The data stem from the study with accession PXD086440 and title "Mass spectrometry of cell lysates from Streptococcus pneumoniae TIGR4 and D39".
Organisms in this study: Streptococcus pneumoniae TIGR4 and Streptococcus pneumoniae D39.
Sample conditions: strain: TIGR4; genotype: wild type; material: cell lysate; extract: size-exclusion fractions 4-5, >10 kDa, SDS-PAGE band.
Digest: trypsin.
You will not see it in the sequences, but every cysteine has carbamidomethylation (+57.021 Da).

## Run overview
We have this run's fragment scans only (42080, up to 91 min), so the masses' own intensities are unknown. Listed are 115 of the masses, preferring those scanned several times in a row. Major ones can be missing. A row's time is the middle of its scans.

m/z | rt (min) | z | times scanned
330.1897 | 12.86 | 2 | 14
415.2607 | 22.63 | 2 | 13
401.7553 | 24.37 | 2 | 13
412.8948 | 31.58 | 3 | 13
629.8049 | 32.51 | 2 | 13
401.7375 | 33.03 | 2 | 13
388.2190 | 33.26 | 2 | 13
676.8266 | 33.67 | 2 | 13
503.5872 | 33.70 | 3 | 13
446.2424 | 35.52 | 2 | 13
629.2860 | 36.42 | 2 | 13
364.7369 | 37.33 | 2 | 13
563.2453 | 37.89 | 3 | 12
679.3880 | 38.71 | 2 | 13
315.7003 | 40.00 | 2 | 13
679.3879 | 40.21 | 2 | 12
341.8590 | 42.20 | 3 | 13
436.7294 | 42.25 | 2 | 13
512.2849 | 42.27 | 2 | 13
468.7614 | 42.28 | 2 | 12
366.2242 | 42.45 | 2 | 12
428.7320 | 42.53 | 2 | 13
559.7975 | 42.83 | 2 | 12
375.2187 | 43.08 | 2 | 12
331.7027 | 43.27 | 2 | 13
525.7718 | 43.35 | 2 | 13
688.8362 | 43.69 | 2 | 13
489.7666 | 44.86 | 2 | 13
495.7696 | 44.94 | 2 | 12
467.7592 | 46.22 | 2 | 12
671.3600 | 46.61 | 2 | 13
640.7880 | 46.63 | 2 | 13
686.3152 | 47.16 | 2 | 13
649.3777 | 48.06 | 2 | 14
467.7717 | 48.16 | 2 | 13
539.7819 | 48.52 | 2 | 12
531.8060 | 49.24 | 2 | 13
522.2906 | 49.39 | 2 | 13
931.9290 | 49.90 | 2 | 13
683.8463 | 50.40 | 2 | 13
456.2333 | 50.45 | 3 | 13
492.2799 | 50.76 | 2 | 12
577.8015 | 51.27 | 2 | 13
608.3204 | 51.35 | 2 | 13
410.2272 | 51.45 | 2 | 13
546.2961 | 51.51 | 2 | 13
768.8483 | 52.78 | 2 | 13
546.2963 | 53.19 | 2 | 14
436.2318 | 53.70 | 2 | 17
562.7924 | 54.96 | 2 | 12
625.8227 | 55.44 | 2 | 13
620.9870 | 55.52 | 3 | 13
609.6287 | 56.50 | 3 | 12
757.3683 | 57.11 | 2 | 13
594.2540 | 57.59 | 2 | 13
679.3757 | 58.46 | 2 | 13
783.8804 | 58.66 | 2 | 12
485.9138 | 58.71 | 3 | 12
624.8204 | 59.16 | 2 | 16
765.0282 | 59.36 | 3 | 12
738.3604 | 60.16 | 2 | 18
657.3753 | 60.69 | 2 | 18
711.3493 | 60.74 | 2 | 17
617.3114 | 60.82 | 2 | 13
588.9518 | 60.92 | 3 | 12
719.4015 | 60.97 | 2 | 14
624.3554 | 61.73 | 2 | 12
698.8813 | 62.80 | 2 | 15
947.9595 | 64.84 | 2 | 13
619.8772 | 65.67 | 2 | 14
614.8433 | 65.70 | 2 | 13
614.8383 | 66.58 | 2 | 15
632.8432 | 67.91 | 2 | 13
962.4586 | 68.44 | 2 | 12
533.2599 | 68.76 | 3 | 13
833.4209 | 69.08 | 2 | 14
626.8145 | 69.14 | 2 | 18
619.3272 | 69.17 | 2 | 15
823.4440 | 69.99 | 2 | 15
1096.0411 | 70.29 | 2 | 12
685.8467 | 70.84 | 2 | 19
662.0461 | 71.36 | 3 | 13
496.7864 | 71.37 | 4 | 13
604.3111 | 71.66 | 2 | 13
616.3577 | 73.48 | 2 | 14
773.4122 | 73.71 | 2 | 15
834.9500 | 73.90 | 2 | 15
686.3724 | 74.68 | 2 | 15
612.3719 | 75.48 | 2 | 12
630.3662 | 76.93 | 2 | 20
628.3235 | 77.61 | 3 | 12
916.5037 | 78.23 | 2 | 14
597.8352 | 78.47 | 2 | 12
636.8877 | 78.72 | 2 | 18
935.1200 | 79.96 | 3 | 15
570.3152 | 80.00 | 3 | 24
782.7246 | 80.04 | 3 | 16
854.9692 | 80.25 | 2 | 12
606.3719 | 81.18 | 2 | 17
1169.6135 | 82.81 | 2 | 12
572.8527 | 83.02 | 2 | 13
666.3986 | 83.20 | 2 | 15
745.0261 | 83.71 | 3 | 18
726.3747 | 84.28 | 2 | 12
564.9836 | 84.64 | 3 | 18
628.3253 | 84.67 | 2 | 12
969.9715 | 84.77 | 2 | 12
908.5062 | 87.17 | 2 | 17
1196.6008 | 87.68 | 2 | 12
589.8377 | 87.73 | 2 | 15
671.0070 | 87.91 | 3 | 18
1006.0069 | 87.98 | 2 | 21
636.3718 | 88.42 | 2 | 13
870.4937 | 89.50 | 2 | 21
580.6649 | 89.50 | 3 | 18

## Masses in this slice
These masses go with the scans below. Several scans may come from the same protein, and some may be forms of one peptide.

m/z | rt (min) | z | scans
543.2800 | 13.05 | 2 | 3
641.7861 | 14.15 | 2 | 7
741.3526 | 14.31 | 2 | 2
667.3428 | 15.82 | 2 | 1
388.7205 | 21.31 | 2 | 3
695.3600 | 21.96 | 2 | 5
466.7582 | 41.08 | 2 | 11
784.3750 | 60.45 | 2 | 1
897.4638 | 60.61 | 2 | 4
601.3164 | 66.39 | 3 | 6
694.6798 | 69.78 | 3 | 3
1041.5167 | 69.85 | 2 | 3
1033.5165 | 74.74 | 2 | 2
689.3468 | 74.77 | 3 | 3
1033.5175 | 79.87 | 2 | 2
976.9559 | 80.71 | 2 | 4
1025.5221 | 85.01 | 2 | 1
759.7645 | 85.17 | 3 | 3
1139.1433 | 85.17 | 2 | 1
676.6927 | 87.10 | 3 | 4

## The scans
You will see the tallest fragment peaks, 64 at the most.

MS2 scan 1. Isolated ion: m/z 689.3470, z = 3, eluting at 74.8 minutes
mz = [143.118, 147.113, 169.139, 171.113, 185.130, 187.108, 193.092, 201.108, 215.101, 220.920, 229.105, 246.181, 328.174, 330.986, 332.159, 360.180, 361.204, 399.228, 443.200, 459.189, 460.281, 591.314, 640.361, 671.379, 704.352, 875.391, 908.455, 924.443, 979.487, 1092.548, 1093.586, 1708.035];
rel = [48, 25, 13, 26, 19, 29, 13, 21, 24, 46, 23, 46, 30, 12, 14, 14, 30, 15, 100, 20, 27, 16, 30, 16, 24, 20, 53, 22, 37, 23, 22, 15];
Plausible peptides:
1) GLVESM(+15.99)ANGVLAGYPMVDVK (99%)
Protein: Elongation factor G (fusA, Q04MH7)
Fragment matches: y(1) (147.113) | y(2) (246.181) | y(3) (361.204) | y(4) (460.281) | y(5) (591.314) | y(8) (908.455) | y(9) (979.487) | b(2) (171.113) | b(4) (399.228) | b(9) (875.391) | a(2) (143.118)

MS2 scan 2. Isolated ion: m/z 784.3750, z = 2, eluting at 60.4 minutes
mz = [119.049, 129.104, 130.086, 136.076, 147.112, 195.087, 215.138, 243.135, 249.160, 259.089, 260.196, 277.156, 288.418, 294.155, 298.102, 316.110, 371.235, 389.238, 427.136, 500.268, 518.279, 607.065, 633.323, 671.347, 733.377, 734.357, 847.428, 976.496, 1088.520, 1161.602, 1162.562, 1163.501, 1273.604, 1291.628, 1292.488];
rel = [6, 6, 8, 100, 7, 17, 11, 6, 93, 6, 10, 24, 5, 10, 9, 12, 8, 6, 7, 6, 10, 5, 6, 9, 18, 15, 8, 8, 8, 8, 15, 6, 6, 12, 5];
Plausible peptides:
1) YLEGEEITN(+0.98)EELK (98%)
Protein: Elongation factor G (fusA, Q04MH7)
Fragment matches: y(1) (147.112) | y(2) (260.196) | y(3) (389.238) | y(4) (518.279) | y(6) (734.357) | y(7) (847.428) | y(8) (976.496) | y(10) (1162.562) | b(2) (277.156) | y(1)-NH3 (130.086) | y(3)-H2O (371.235) | y(4)-H2O (500.268) | y(9)-NH3 (1088.520) | y(11)-H2O (1273.604) | a(2) (249.160) | IT internal (215.138) | LE internal (243.135) | EE internal (259.089) | Imm-Y (136.076)

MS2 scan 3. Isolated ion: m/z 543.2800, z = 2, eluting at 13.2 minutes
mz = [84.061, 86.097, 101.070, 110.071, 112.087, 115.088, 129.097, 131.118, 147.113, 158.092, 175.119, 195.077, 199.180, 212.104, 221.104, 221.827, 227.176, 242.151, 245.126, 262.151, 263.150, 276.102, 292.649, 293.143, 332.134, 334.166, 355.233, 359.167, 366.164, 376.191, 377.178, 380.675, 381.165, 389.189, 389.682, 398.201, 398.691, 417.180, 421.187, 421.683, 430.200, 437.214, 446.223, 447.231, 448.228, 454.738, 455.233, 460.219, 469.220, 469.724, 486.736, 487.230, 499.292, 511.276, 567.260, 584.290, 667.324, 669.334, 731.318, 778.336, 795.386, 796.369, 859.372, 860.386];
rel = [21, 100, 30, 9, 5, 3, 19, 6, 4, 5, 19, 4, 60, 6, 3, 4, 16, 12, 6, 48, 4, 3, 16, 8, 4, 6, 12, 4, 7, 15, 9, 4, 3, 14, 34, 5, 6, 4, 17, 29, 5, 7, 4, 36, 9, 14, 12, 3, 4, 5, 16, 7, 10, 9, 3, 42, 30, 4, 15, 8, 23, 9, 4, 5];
Plausible peptides:
1) ILQM(+15.99)HANSR (99%)
Protein: Elongation factor G (fusA, Q04MH7)
Fragment matches: y(1) (175.119) | y(2) (262.151) | y(3) (376.191) | y(4) (447.231) | y(5) (584.290) | y(5) 2+ (292.649) | y(6) (731.318) | y(6) 2+ (366.164) | y(7) (859.372) | y(7) 2+ (430.200) | y(8) 2+ (486.736) | b(2) (227.176) | b(3) (355.233) | y(1)-NH3 (158.092) | y(2)-NH3 (245.126) | y(3)-NH3 (359.167) | y(5)-NH3 (567.260) | y(6)-CH4SO (667.324) | y(6)-CH4SO 2+ (334.166) | y(7)-CH4SO (795.386) | y(7)-H2O 2+ (421.187) | y(7)-NH3 2+ (421.683) | y(8)-CH4SO 2+ (454.738) | a(2) (199.180) | LQ internal (242.151) | QM(+15.99) internal (276.102) | Imm-L/I (86.097) | Imm-Q (101.070) | Imm-H (110.071) | Imm-R-NH3 (112.087)

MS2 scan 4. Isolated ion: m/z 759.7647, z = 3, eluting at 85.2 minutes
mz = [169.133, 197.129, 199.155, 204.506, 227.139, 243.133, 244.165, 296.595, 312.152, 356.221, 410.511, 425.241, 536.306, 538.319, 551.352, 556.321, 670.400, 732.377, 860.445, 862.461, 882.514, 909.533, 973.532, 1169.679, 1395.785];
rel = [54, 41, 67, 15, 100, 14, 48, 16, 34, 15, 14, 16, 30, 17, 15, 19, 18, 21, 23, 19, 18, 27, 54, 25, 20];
Plausible peptides:
1) IILESINVPEPVIQLM(+15.99)VEPK (90%)
Protein: Elongation factor G (fusA, Q04MH7)
Fragment matches: y(2) (244.165) | y(6) (732.377) | y(7) (860.445) | y(8) (973.532) | y(10) (1169.679) | b(5) (556.321) | b(8) (882.514) | y(2)-NH3 (227.139) | y(8)-CH4SO (909.533) | b(5)-H2O (538.319) | PEPVI internal (536.306) | PVIQL internal (551.352)

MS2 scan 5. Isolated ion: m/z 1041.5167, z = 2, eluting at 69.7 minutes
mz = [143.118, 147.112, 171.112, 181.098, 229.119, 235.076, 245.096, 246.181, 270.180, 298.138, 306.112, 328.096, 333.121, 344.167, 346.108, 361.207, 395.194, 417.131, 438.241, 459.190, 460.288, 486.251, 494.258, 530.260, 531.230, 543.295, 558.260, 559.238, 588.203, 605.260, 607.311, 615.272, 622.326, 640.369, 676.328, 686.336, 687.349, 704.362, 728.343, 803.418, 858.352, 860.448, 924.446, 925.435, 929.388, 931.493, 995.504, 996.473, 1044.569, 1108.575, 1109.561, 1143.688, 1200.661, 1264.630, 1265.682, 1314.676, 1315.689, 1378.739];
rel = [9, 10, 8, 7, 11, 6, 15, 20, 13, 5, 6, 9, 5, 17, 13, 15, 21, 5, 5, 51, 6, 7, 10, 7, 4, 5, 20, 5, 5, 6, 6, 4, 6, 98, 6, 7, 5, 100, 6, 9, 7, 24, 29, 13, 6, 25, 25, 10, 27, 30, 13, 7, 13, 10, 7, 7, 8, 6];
Compared with scan 1, the neutral mass is about 16.00 Da heavier. The peaks in common include that scan's b(2), y(1), y(2) and y(3). Moved by the same mass: scan 1's y(5) to 607.311, y(8) to 924.446.
Plausible peptides:
1) GLVESM(+15.99)ANGVLAGYPM(+15.99)VDVK (99%)
Protein: Elongation factor G (fusA, Q04MH7)
Fragment matches: y(1) (147.112) | y(2) (246.181) | y(3) (361.207) | y(5) (607.311) | y(6) (704.362) | y(8) (924.446) | y(10) (1108.575) | b(2) (171.112) | b(3) (270.180) | b(5) (486.251) | y(8)-CH4SO (860.448) | y(10)-CH4SO (1044.569) | y(12)-CH4SO (1200.661) | a(2) (143.118) | SM(+15.99)A internal (306.112) | M(+15.99)AN internal (333.121) | PM(+15.99)VD internal (459.190) | PM(+15.99)VDV internal (558.260)

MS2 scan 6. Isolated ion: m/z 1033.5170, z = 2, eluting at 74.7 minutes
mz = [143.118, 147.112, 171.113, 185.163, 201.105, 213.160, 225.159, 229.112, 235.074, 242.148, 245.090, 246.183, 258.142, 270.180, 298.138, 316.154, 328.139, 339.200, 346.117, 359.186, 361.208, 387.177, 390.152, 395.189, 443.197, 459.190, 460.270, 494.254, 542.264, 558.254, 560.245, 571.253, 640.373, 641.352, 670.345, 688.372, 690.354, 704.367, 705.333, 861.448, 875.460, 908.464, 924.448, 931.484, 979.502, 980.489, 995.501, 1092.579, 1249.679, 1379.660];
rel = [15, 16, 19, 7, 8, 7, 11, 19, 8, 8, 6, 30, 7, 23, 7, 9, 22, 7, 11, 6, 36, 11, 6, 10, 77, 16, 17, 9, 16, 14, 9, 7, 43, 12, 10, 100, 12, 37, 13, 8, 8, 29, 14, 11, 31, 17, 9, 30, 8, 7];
The same neutral mass as scan 1, at another charge and at about the same time. Shared peaks include scan 1's b(2), y(1), y(2), y(3), y(4), y(8) and y(9).
Plausible peptides:
1) GLVESM(+15.99)ANGVLAGYPMVDVK (99%)
Protein: Elongation factor G (fusA, Q04MH7)
Fragment matches: y(1) (147.112) | y(2) (246.183) | y(3) (361.208) | y(4) (460.270) | y(6) (688.372) | y(8) (908.464) | y(9) (979.502) | y(10) (1092.579) | b(2) (171.113) | b(3) (270.180) | a(2) (143.118) | PMVD internal (443.197) | PMVDV internal (542.264)

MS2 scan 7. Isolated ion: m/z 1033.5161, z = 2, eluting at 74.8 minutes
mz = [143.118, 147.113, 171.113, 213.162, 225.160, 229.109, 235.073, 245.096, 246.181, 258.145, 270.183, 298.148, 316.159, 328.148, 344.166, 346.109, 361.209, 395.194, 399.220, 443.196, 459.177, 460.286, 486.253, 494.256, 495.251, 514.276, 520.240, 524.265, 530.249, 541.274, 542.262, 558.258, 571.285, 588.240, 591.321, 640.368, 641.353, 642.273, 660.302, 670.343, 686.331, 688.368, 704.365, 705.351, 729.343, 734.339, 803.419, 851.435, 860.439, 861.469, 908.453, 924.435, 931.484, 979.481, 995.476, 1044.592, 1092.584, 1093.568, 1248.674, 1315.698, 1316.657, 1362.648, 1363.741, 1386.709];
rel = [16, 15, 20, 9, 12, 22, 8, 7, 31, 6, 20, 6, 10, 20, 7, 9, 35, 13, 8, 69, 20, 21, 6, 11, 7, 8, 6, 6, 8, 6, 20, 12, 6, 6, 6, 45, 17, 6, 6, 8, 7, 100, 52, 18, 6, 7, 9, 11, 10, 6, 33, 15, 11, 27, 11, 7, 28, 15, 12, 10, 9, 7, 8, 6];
Same neutral mass as scan 1, in a different charge state and at about the same time. The peaks in common include scan 1's b(2), b(4), y(1), y(2), y(3), y(5), y(8) and y(9).
Plausible peptides:
1) GLVESM(+15.99)ANGVLAGYPMVDVK (99%)
Protein: Elongation factor G (fusA, Q04MH7)
Fragment matches: y(1) (147.113) | y(2) (246.181) | y(3) (361.209) | y(5) (591.321) | y(6) (688.368) | y(7) (851.435) | y(8) (908.453) | y(9) (979.481) | y(10) (1092.584) | y(12) (1248.674) | b(2) (171.113) | b(3) (270.183) | b(4) (399.220) | b(5) (486.253) | b(7)-H2O (686.331) | a(2) (143.118) | PMVD internal (443.196) | PMVDV internal (542.262)

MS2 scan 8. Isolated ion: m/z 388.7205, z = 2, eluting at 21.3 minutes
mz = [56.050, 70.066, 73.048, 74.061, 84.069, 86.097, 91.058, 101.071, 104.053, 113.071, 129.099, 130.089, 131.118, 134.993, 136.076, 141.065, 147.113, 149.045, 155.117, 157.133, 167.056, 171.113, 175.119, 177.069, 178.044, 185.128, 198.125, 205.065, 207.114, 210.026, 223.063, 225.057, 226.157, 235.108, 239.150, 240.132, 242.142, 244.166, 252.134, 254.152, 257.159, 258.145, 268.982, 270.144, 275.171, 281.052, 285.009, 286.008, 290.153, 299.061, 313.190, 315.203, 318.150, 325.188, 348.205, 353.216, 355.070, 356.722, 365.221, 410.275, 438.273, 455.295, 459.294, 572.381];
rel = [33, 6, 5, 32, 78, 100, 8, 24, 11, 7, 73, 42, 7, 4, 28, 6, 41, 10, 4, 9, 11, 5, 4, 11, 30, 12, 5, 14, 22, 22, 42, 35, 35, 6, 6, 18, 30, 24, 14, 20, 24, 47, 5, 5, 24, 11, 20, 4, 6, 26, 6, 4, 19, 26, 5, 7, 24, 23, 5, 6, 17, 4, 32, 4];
Plausible peptides:
1) M(+15.99)GIALQK (99%)
Protein: Elongation factor G (fusA, Q04MH7)
Fragment matches: y(1) (147.113) | y(2) (275.171) | y(4) (459.294) | y(5) (572.381) | y(6) 2+ (315.203) | b(2) (205.065) | b(3) (318.150) | y(2)-NH3 (258.145) | b(2)-CH4SO (141.065) | b(3)-CH4SO (254.152) | b(4)-CH4SO (325.188) | b(5)-CH4SO (438.273) | a(2) (177.069) | a(3) (290.153) | p-CH4SO 2+ (356.722) | ALQ internal (313.190) | Imm-L/I (86.097) | Imm-Q (101.071) | Imm-M (104.053)

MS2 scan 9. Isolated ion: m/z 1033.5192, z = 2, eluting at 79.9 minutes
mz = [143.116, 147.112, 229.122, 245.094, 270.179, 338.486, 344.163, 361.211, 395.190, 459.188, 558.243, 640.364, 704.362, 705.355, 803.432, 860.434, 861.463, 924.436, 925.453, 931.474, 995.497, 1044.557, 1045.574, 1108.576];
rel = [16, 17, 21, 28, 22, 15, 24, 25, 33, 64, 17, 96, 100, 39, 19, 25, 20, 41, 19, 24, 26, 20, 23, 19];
The same precursor as scan 6, but 5 min later. A modification may sit on another residue here, which would move the fragments between the two sites. The peaks in common include that scan's b(3), y(1) and y(3).
Plausible peptides:
1) GLVESMANGVLAGYPM(+15.99)VDVK (90%)
Protein: Elongation factor G (fusA, Q04MH7)
Fragment matches: y(1) (147.112) | y(3) (361.211) | y(6) (704.362) | y(8) (924.436) | y(9) (995.497) | y(10) (1108.576) | b(3) (270.179) | y(6)-CH4SO (640.364) | y(7)-CH4SO (803.432) | a(2) (143.116) | PM(+15.99)V internal (344.163) | PM(+15.99)VD internal (459.188)

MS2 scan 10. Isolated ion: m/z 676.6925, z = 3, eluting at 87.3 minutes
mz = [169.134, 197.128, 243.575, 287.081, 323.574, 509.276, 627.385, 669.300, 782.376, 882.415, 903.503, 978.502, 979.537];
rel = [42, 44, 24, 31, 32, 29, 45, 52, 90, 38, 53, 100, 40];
Plausible peptides:
1) KATINVEFFPVLCGSAFK (90%)
Protein: Elongation factor G (fusA, Q04MH7)
Fragment matches: y(5) (509.276) | y(6) (669.300) | y(7) (782.376) | y(9) (978.502) | b(6) (627.385) | b(8) (903.503) | PV-CO internal (169.134) | PV internal (197.128)

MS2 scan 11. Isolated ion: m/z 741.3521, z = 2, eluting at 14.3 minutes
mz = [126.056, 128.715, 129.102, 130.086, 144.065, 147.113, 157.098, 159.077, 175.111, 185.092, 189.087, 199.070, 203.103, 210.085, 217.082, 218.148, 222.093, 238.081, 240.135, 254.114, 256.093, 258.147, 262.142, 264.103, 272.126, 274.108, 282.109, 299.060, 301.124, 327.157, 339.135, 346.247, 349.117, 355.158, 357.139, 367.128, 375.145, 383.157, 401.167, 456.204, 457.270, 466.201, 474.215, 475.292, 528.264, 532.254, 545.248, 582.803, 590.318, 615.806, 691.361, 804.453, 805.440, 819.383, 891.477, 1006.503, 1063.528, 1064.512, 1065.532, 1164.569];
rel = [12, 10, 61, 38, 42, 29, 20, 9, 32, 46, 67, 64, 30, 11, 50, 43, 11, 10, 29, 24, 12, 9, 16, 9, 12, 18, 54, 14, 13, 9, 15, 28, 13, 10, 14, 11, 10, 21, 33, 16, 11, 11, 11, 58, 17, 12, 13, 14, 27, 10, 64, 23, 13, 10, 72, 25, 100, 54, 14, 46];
Plausible peptides:
1) DTTTGDSLTDEKAK (99%)
Protein: Elongation factor G (fusA, Q04MH7)
Fragment matches: y(1) (147.113) | y(2) (218.148) | y(3) (346.247) | y(4) (475.292) | y(5) (590.318) | y(6) (691.361) | y(7) (804.453) | y(8) (891.477) | y(9) (1006.503) | y(10) (1063.528) | y(11) (1164.569) | b(2) (217.082) | y(1)-H2O (129.102) | y(1)-NH3 (130.086) | y(4)-H2O (457.270) | b(2)-H2O (199.070) | b(4)-H2O (401.167) | a(2) (189.087) | TG internal (159.077) | TT-H2O internal (185.092) | TT internal (203.103) | EK-H2O internal (240.135) | EK internal (258.147)

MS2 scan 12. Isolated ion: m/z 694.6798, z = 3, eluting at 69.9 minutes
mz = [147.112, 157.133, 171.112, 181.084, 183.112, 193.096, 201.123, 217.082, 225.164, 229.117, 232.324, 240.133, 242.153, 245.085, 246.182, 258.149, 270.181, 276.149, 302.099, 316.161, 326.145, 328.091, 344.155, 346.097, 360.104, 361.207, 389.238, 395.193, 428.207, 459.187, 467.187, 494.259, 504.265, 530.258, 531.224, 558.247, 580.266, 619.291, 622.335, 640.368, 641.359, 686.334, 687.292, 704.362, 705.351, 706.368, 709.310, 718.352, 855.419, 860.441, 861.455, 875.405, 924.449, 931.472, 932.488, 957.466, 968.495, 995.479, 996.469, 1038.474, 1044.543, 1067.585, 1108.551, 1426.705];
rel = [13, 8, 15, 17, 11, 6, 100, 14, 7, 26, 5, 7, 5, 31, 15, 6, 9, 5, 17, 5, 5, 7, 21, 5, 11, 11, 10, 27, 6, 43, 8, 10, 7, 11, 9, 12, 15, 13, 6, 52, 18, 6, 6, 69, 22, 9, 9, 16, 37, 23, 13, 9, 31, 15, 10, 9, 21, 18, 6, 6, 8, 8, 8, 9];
The same neutral mass as scan 5, in a different charge state and at about the same time. Shared peaks include scan 5's b(2), b(3), y(1), y(2), y(3), y(6), y(8) and y(10).
Plausible peptides:
1) GLVESM(+15.99)ANGVLAGYPM(+15.99)VDVK (99%)
Protein: Elongation factor G (fusA, Q04MH7)
Fragment matches: y(1) (147.112) | y(2) (246.182) | y(3) (361.207) | y(6) (704.362) | y(8) (924.449) | y(9) (995.479) | y(10) (1108.551) | b(2) (171.112) | b(3) (270.181) | b(9) (875.405) | y(6)-CH4SO (640.368) | PM(+15.99)VD internal (459.187)

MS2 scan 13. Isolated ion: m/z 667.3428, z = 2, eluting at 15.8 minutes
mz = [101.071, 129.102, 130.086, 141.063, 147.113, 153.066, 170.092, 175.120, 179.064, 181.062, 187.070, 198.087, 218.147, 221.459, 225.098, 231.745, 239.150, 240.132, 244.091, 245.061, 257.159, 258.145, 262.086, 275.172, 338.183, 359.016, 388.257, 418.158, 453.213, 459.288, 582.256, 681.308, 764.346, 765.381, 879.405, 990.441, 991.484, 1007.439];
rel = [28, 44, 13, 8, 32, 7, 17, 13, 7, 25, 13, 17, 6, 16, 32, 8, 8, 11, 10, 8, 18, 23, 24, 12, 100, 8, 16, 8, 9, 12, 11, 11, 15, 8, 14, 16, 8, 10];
Compared with scan 8, this peptide measures about 557.24 Da heavier. Recurring here: that scan's y(1), y(2) and y(4).
Plausible peptides:
1) ADQDKM(+15.99)GIALQK (90%)
Protein: Elongation factor G (fusA, Q04MH7)
Fragment matches: y(1) (147.113) | y(2) (275.172) | y(3) (388.257) | y(4) (459.288) | b(2) (187.070) | y(1)-H2O (129.102) | y(1)-NH3 (130.086) | y(2)-H2O (257.159) | y(2)-NH3 (258.145) | Imm-Q (101.071)

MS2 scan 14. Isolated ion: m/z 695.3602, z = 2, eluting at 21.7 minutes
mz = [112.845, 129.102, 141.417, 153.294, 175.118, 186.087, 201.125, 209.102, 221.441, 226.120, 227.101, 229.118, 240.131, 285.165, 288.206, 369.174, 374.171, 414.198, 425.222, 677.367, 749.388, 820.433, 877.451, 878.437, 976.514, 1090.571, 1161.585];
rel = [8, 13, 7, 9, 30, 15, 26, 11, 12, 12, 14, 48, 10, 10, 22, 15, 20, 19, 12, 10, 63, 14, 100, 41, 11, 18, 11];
Plausible peptides:
1) VEANVGAPQVSYR (99%)
Protein: Elongation factor G (fusA, Q04MH7)
Fragment matches: y(1) (175.118) | y(3) (425.222) | y(6) (749.388) | y(7) (820.433) | y(8) (877.451) | y(9) (976.514) | y(10) (1090.571) | y(11) (1161.585) | b(2) (229.118) | b(4) (414.198) | a(2) (201.125) | AN internal (186.087) | PQ internal (226.120)

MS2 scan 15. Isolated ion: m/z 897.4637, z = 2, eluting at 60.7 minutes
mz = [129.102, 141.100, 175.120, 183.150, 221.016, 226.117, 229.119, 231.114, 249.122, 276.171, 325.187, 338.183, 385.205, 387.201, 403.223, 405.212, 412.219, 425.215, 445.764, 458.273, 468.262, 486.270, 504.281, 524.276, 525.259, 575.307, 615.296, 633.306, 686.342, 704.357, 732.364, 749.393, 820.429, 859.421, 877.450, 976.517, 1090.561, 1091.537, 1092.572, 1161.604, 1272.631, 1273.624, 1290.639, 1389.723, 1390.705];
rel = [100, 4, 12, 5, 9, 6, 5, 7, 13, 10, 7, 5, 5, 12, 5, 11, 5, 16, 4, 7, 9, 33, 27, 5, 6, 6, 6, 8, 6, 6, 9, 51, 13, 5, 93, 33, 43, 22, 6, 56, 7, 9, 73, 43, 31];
Relative to scan 14, the neutral mass is about 404.21 Da heavier. Recurring here: scan 14's y(1), y(3), y(6), y(7), y(8), y(9), y(10) and y(11).
Plausible peptides:
1) EFKVEANVGAPQVSYR (99%)
Protein: Elongation factor G (fusA, Q04MH7)
Fragment matches: y(1) (175.120) | y(2) (338.183) | y(3) (425.215) | y(4) (524.276) | y(6) (749.393) | y(7) (820.429) | y(8) (877.450) | y(9) (976.517) | y(10) (1090.561) | y(11) (1161.604) | y(12) (1290.639) | y(13) (1389.723) | b(3) (405.212) | b(4) (504.281) | b(6) (704.357) | y(6)-NH3 (732.364) | y(12)-H2O (1272.631) | y(12)-NH3 (1273.624) | b(3)-H2O (387.201) | b(4)-H2O (486.270) | b(6)-H2O (686.342) | a(2) (249.122) | PQ internal (226.117) | VE internal (229.119) | FK internal (276.171) | PQV internal (325.187) | PQVS internal (412.219)

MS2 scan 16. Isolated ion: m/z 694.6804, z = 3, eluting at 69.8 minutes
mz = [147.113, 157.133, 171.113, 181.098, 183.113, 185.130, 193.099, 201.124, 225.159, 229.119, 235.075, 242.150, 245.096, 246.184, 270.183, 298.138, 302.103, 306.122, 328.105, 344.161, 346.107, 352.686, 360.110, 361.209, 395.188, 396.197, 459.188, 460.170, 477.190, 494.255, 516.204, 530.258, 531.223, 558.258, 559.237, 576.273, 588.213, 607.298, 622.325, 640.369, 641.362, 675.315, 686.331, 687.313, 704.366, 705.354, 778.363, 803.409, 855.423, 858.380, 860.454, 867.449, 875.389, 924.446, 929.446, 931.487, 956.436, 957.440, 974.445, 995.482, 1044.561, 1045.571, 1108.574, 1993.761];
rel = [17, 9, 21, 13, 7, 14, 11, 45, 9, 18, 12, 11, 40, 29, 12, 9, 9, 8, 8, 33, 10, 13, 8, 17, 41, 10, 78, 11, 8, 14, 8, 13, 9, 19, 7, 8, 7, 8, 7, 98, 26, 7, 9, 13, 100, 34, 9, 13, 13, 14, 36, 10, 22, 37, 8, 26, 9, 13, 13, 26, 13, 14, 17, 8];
Same neutral mass as scan 5, in a different charge state and at about the same time. Recurring here: scan 5's b(2), b(3), y(1), y(2), y(3), y(6), y(8) and y(10).
Plausible peptides:
1) GLVESM(+15.99)ANGVLAGYPM(+15.99)VDVK (99%)
Protein: Elongation factor G (fusA, Q04MH7)
Fragment matches: y(1) (147.113) | y(2) (246.184) | y(3) (361.209) | y(6) (704.366) | y(6) 2+ (352.686) | y(8) (924.446) | y(9) (995.482) | y(10) (1108.574) | b(2) (171.113) | b(3) (270.183) | b(9) (875.389) | b(10) (974.445) | y(6)-CH4SO (640.369) | y(8)-CH4SO (860.454) | y(9)-CH4SO (931.487) | b(7)-H2O (686.331) | b(9)-NH3 (858.380) | b(10)-H2O (956.436) | b(10)-NH3 (957.440) | LAG internal (242.150) | PM(+15.99)VDV internal (558.258)

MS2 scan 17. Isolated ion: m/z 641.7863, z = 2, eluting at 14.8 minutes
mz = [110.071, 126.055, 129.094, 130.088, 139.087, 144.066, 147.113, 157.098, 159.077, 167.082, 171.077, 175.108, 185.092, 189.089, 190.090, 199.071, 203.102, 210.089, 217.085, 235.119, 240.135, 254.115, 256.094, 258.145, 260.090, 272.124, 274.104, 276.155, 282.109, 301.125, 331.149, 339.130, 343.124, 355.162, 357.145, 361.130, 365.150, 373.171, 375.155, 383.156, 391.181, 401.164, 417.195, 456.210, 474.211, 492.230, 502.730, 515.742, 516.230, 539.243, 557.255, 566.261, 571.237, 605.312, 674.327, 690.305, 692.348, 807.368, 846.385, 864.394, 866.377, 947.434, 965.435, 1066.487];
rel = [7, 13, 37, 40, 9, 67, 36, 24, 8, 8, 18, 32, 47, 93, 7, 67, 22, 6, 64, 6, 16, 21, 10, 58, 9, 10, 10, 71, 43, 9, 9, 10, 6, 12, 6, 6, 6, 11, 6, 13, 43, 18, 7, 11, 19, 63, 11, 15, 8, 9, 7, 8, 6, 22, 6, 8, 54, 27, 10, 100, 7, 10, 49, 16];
Relative to scan 11, this peptide measures about 199.13 Da lighter. The peaks in common include that scan's b(2) and y(1). Moved by the same mass: that scan's y(4) to 276.155 (y(2) here), y(5) to 391.181 (y(3) here), y(6) to 492.230 (y(4) here), y(7) to 605.312 (y(5) here), y(8) to 692.348 (y(6) here).
Plausible peptides:
1) DTTTGDSLTDEK (99%)
Protein: Elongation factor G (fusA, Q04MH7)
Fragment matches: y(1) (147.113) | y(2) (276.155) | y(3) (391.181) | y(4) (492.230) | y(5) (605.312) | y(6) (692.348) | y(7) (807.368) | y(8) (864.394) | y(9) (965.435) | y(10) (1066.487) | b(2) (217.085) | y(1)-NH3 (130.088) | y(2)-H2O (258.145) | y(3)-H2O (373.171) | y(6)-H2O (674.327) | y(8)-H2O (846.385) | y(9)-H2O (947.434) | b(2)-H2O (199.071) | b(4)-H2O (401.164) | a(2) (189.089) | TG internal (159.077) | TT-CO internal (175.108) | TT-H2O internal (185.092) | TT internal (203.102) | TGD-H2O internal (256.094) | GDS internal (260.090) | TGD internal (274.104) | DSLT internal (417.195)

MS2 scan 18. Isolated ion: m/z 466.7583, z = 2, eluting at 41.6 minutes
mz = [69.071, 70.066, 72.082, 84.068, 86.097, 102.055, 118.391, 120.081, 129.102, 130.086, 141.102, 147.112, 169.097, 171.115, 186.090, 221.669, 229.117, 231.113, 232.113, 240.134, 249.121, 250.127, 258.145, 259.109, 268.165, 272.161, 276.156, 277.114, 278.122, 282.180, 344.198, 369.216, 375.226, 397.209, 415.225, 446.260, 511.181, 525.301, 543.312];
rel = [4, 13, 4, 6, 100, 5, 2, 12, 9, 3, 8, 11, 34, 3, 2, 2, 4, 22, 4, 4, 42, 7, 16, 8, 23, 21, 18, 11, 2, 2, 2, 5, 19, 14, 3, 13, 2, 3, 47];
Plausible peptides:
1) EFIPAVEK (99%)
Protein: Elongation factor G (fusA, Q04MH7)
Fragment matches: y(1) (147.112) | y(2) (276.156) | y(3) (375.226) | y(4) (446.260) | y(5) (543.312) | y(5) 2+ (272.161) | b(2) (277.114) | y(1)-H2O (129.102) | y(1)-NH3 (130.086) | y(2)-H2O (258.145) | y(5)-H2O (525.301) | b(2)-H2O (259.109) | a(1) (102.055) | a(2) (249.121) | PA-CO internal (141.102) | PA internal (169.097) | VE internal (229.117) | PAV internal (268.165) | IPA internal (282.180) | PAVE internal (397.209) | Imm-P (70.066) | Imm-V (72.082) | Imm-L/I (86.097) | Imm-F (120.081)

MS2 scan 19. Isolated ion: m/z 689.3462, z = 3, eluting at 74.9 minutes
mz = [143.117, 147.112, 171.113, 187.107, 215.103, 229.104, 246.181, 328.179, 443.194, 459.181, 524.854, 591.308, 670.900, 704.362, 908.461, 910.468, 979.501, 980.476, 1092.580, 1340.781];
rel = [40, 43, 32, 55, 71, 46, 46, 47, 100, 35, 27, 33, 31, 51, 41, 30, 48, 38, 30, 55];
The same neutral mass as scan 7, in a different charge state and at about the same time. The peaks in common include scan 7's b(2), y(1), y(2), y(5), y(8), y(9) and y(10).
Plausible peptides:
1) GLVESM(+15.99)ANGVLAGYPMVDVK (90%)
Protein: Elongation factor G (fusA, Q04MH7)
Fragment matches: y(1) (147.112) | y(2) (246.181) | y(5) (591.308) | y(8) (908.461) | y(9) (979.501) | y(10) (1092.580) | b(2) (171.113) | b(10)-CH4SO (910.468) | a(2) (143.117) | PMVD internal (443.194)

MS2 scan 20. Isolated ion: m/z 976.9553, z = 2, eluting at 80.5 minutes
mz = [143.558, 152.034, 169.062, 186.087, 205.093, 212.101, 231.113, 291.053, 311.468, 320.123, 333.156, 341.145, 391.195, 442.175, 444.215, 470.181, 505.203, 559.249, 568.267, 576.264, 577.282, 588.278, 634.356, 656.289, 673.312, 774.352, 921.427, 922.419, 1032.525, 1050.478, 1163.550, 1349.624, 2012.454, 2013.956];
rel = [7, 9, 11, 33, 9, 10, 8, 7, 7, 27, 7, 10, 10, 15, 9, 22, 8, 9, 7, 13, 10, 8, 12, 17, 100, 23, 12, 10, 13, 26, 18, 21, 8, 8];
Plausible peptides:
1) GQFGDVWIEFTPNEEGK (99%)
Protein: Elongation factor G (fusA, Q04MH7)
Fragment matches: y(5) (576.264) | y(6) (673.312) | y(7) (774.352) | y(8) (921.427) | y(9) (1050.478) | y(10) (1163.550) | y(11) (1349.624) | b(2) (186.087) | b(3) (333.156) | b(5) (505.203) | y(4)-H2O (444.215) | y(6)-NH3 (656.289) | b(2)-NH3 (169.062) | PN internal (212.101) | FGD internal (320.123) | PNE internal (341.145)

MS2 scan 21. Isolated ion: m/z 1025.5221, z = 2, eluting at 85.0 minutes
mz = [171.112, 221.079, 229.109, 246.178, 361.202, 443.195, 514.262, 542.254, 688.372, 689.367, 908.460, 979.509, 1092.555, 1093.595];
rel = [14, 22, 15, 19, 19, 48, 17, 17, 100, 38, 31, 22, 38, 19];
Compared with scan 19, this peptide measures about 15.99 Da lighter. Recurring here: that scan's b(2), y(2), y(8) and y(9).
Plausible peptides:
1) GLVESMANGVLAGYPMVDVK (90%)
Protein: Elongation factor G (fusA, Q04MH7)
Fragment matches: y(2) (246.178) | y(3) (361.202) | y(6) (688.372) | y(8) (908.460) | y(9) (979.509) | y(10) (1092.555) | b(2) (171.112) | PMVD internal (443.195)

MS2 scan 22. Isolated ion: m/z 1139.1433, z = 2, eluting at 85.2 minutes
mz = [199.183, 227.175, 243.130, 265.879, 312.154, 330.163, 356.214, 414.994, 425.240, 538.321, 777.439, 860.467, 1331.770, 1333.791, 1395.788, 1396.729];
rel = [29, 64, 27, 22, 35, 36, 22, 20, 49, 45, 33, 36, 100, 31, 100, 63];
Plausible peptides:
1) IILESINVPEPVIQLM(+15.99)VEPK (60%)
2) something unlisted (40%)
Protein: Elongation factor G (fusA, Q04MH7), if the peptide is right
Fragment matches: y(7) (860.467) | b(2) (227.175) | b(5)-H2O (538.321) | a(2) (199.183) | LES-H2O internal (312.154) | LES internal (330.163)

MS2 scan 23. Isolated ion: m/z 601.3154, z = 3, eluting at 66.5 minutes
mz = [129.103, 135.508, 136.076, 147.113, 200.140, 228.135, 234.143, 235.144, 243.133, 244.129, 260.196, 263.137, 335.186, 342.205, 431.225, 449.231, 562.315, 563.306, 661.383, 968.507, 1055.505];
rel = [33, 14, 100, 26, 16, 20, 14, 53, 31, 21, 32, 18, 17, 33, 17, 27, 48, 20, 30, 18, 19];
Plausible peptides:
1) VYSGVLQSGSYVLNTSK (99%)
Protein: Elongation factor G (fusA, Q04MH7)
Fragment matches: y(1) (147.113) | y(2) (234.143) | y(3) (335.186) | y(4) (449.231) | y(5) (562.315) | y(6) (661.383) | y(9) (968.507) | b(2) (263.137) | y(1)-H2O (129.103) | y(4)-H2O (431.225) | a(2) (235.144) | SGV internal (244.129) | Imm-Y (136.076)

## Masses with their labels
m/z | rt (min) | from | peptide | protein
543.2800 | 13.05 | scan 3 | ILQM(+15.99)HANSR | fusA
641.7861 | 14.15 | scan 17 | DTTTGDSLTDEK | fusA
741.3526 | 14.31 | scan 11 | DTTTGDSLTDEKAK | fusA
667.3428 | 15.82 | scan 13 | ADQDKM(+15.99)GIALQK | fusA
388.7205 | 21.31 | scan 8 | M(+15.99)GIALQK | fusA
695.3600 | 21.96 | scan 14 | VEANVGAPQVSYR | fusA
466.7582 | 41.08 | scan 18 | EFIPAVEK | fusA
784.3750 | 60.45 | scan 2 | YLEGEEITN(+0.98)EELK | fusA
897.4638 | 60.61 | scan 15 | EFKVEANVGAPQVSYR | fusA
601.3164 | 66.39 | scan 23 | VYSGVLQSGSYVLNTSK | fusA
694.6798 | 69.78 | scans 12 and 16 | GLVESM(+15.99)ANGVLAGYPM(+15.99)VDVK | fusA
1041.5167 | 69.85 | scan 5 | GLVESM(+15.99)ANGVLAGYPM(+15.99)VDVK | fusA
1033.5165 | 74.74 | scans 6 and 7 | GLVESM(+15.99)ANGVLAGYPMVDVK | fusA
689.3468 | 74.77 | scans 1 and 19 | GLVESM(+15.99)ANGVLAGYPMVDVK | fusA
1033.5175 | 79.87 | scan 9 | GLVESMANGVLAGYPM(+15.99)VDVK | fusA
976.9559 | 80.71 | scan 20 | GQFGDVWIEFTPNEEGK | fusA
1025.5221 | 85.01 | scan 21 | GLVESMANGVLAGYPMVDVK | fusA
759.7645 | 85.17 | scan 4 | IILESINVPEPVIQLM(+15.99)VEPK | fusA
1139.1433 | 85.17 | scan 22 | IILESINVPEPVIQLM(+15.99)VEPK (uncertain) | fusA, if the peptide is right
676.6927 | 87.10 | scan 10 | KATINVEFFPVLCGSAFK | fusA

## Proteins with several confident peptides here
- Scans 1, 2, 3, 4, 5, 6, 7, 8, 9, 10, 11, 12, 13, 14, 15, 16, 17, 18, 19, 20, 21 and 23: 14 peptides of Elongation factor G (fusA, Q04MH7). These scans cover residues 229-241, 246-263, 329-345, 354-362, 381-414, 417-428, 467-482, 503-519 and 535-562 of its 693 residues. Scan 22 may belong here too.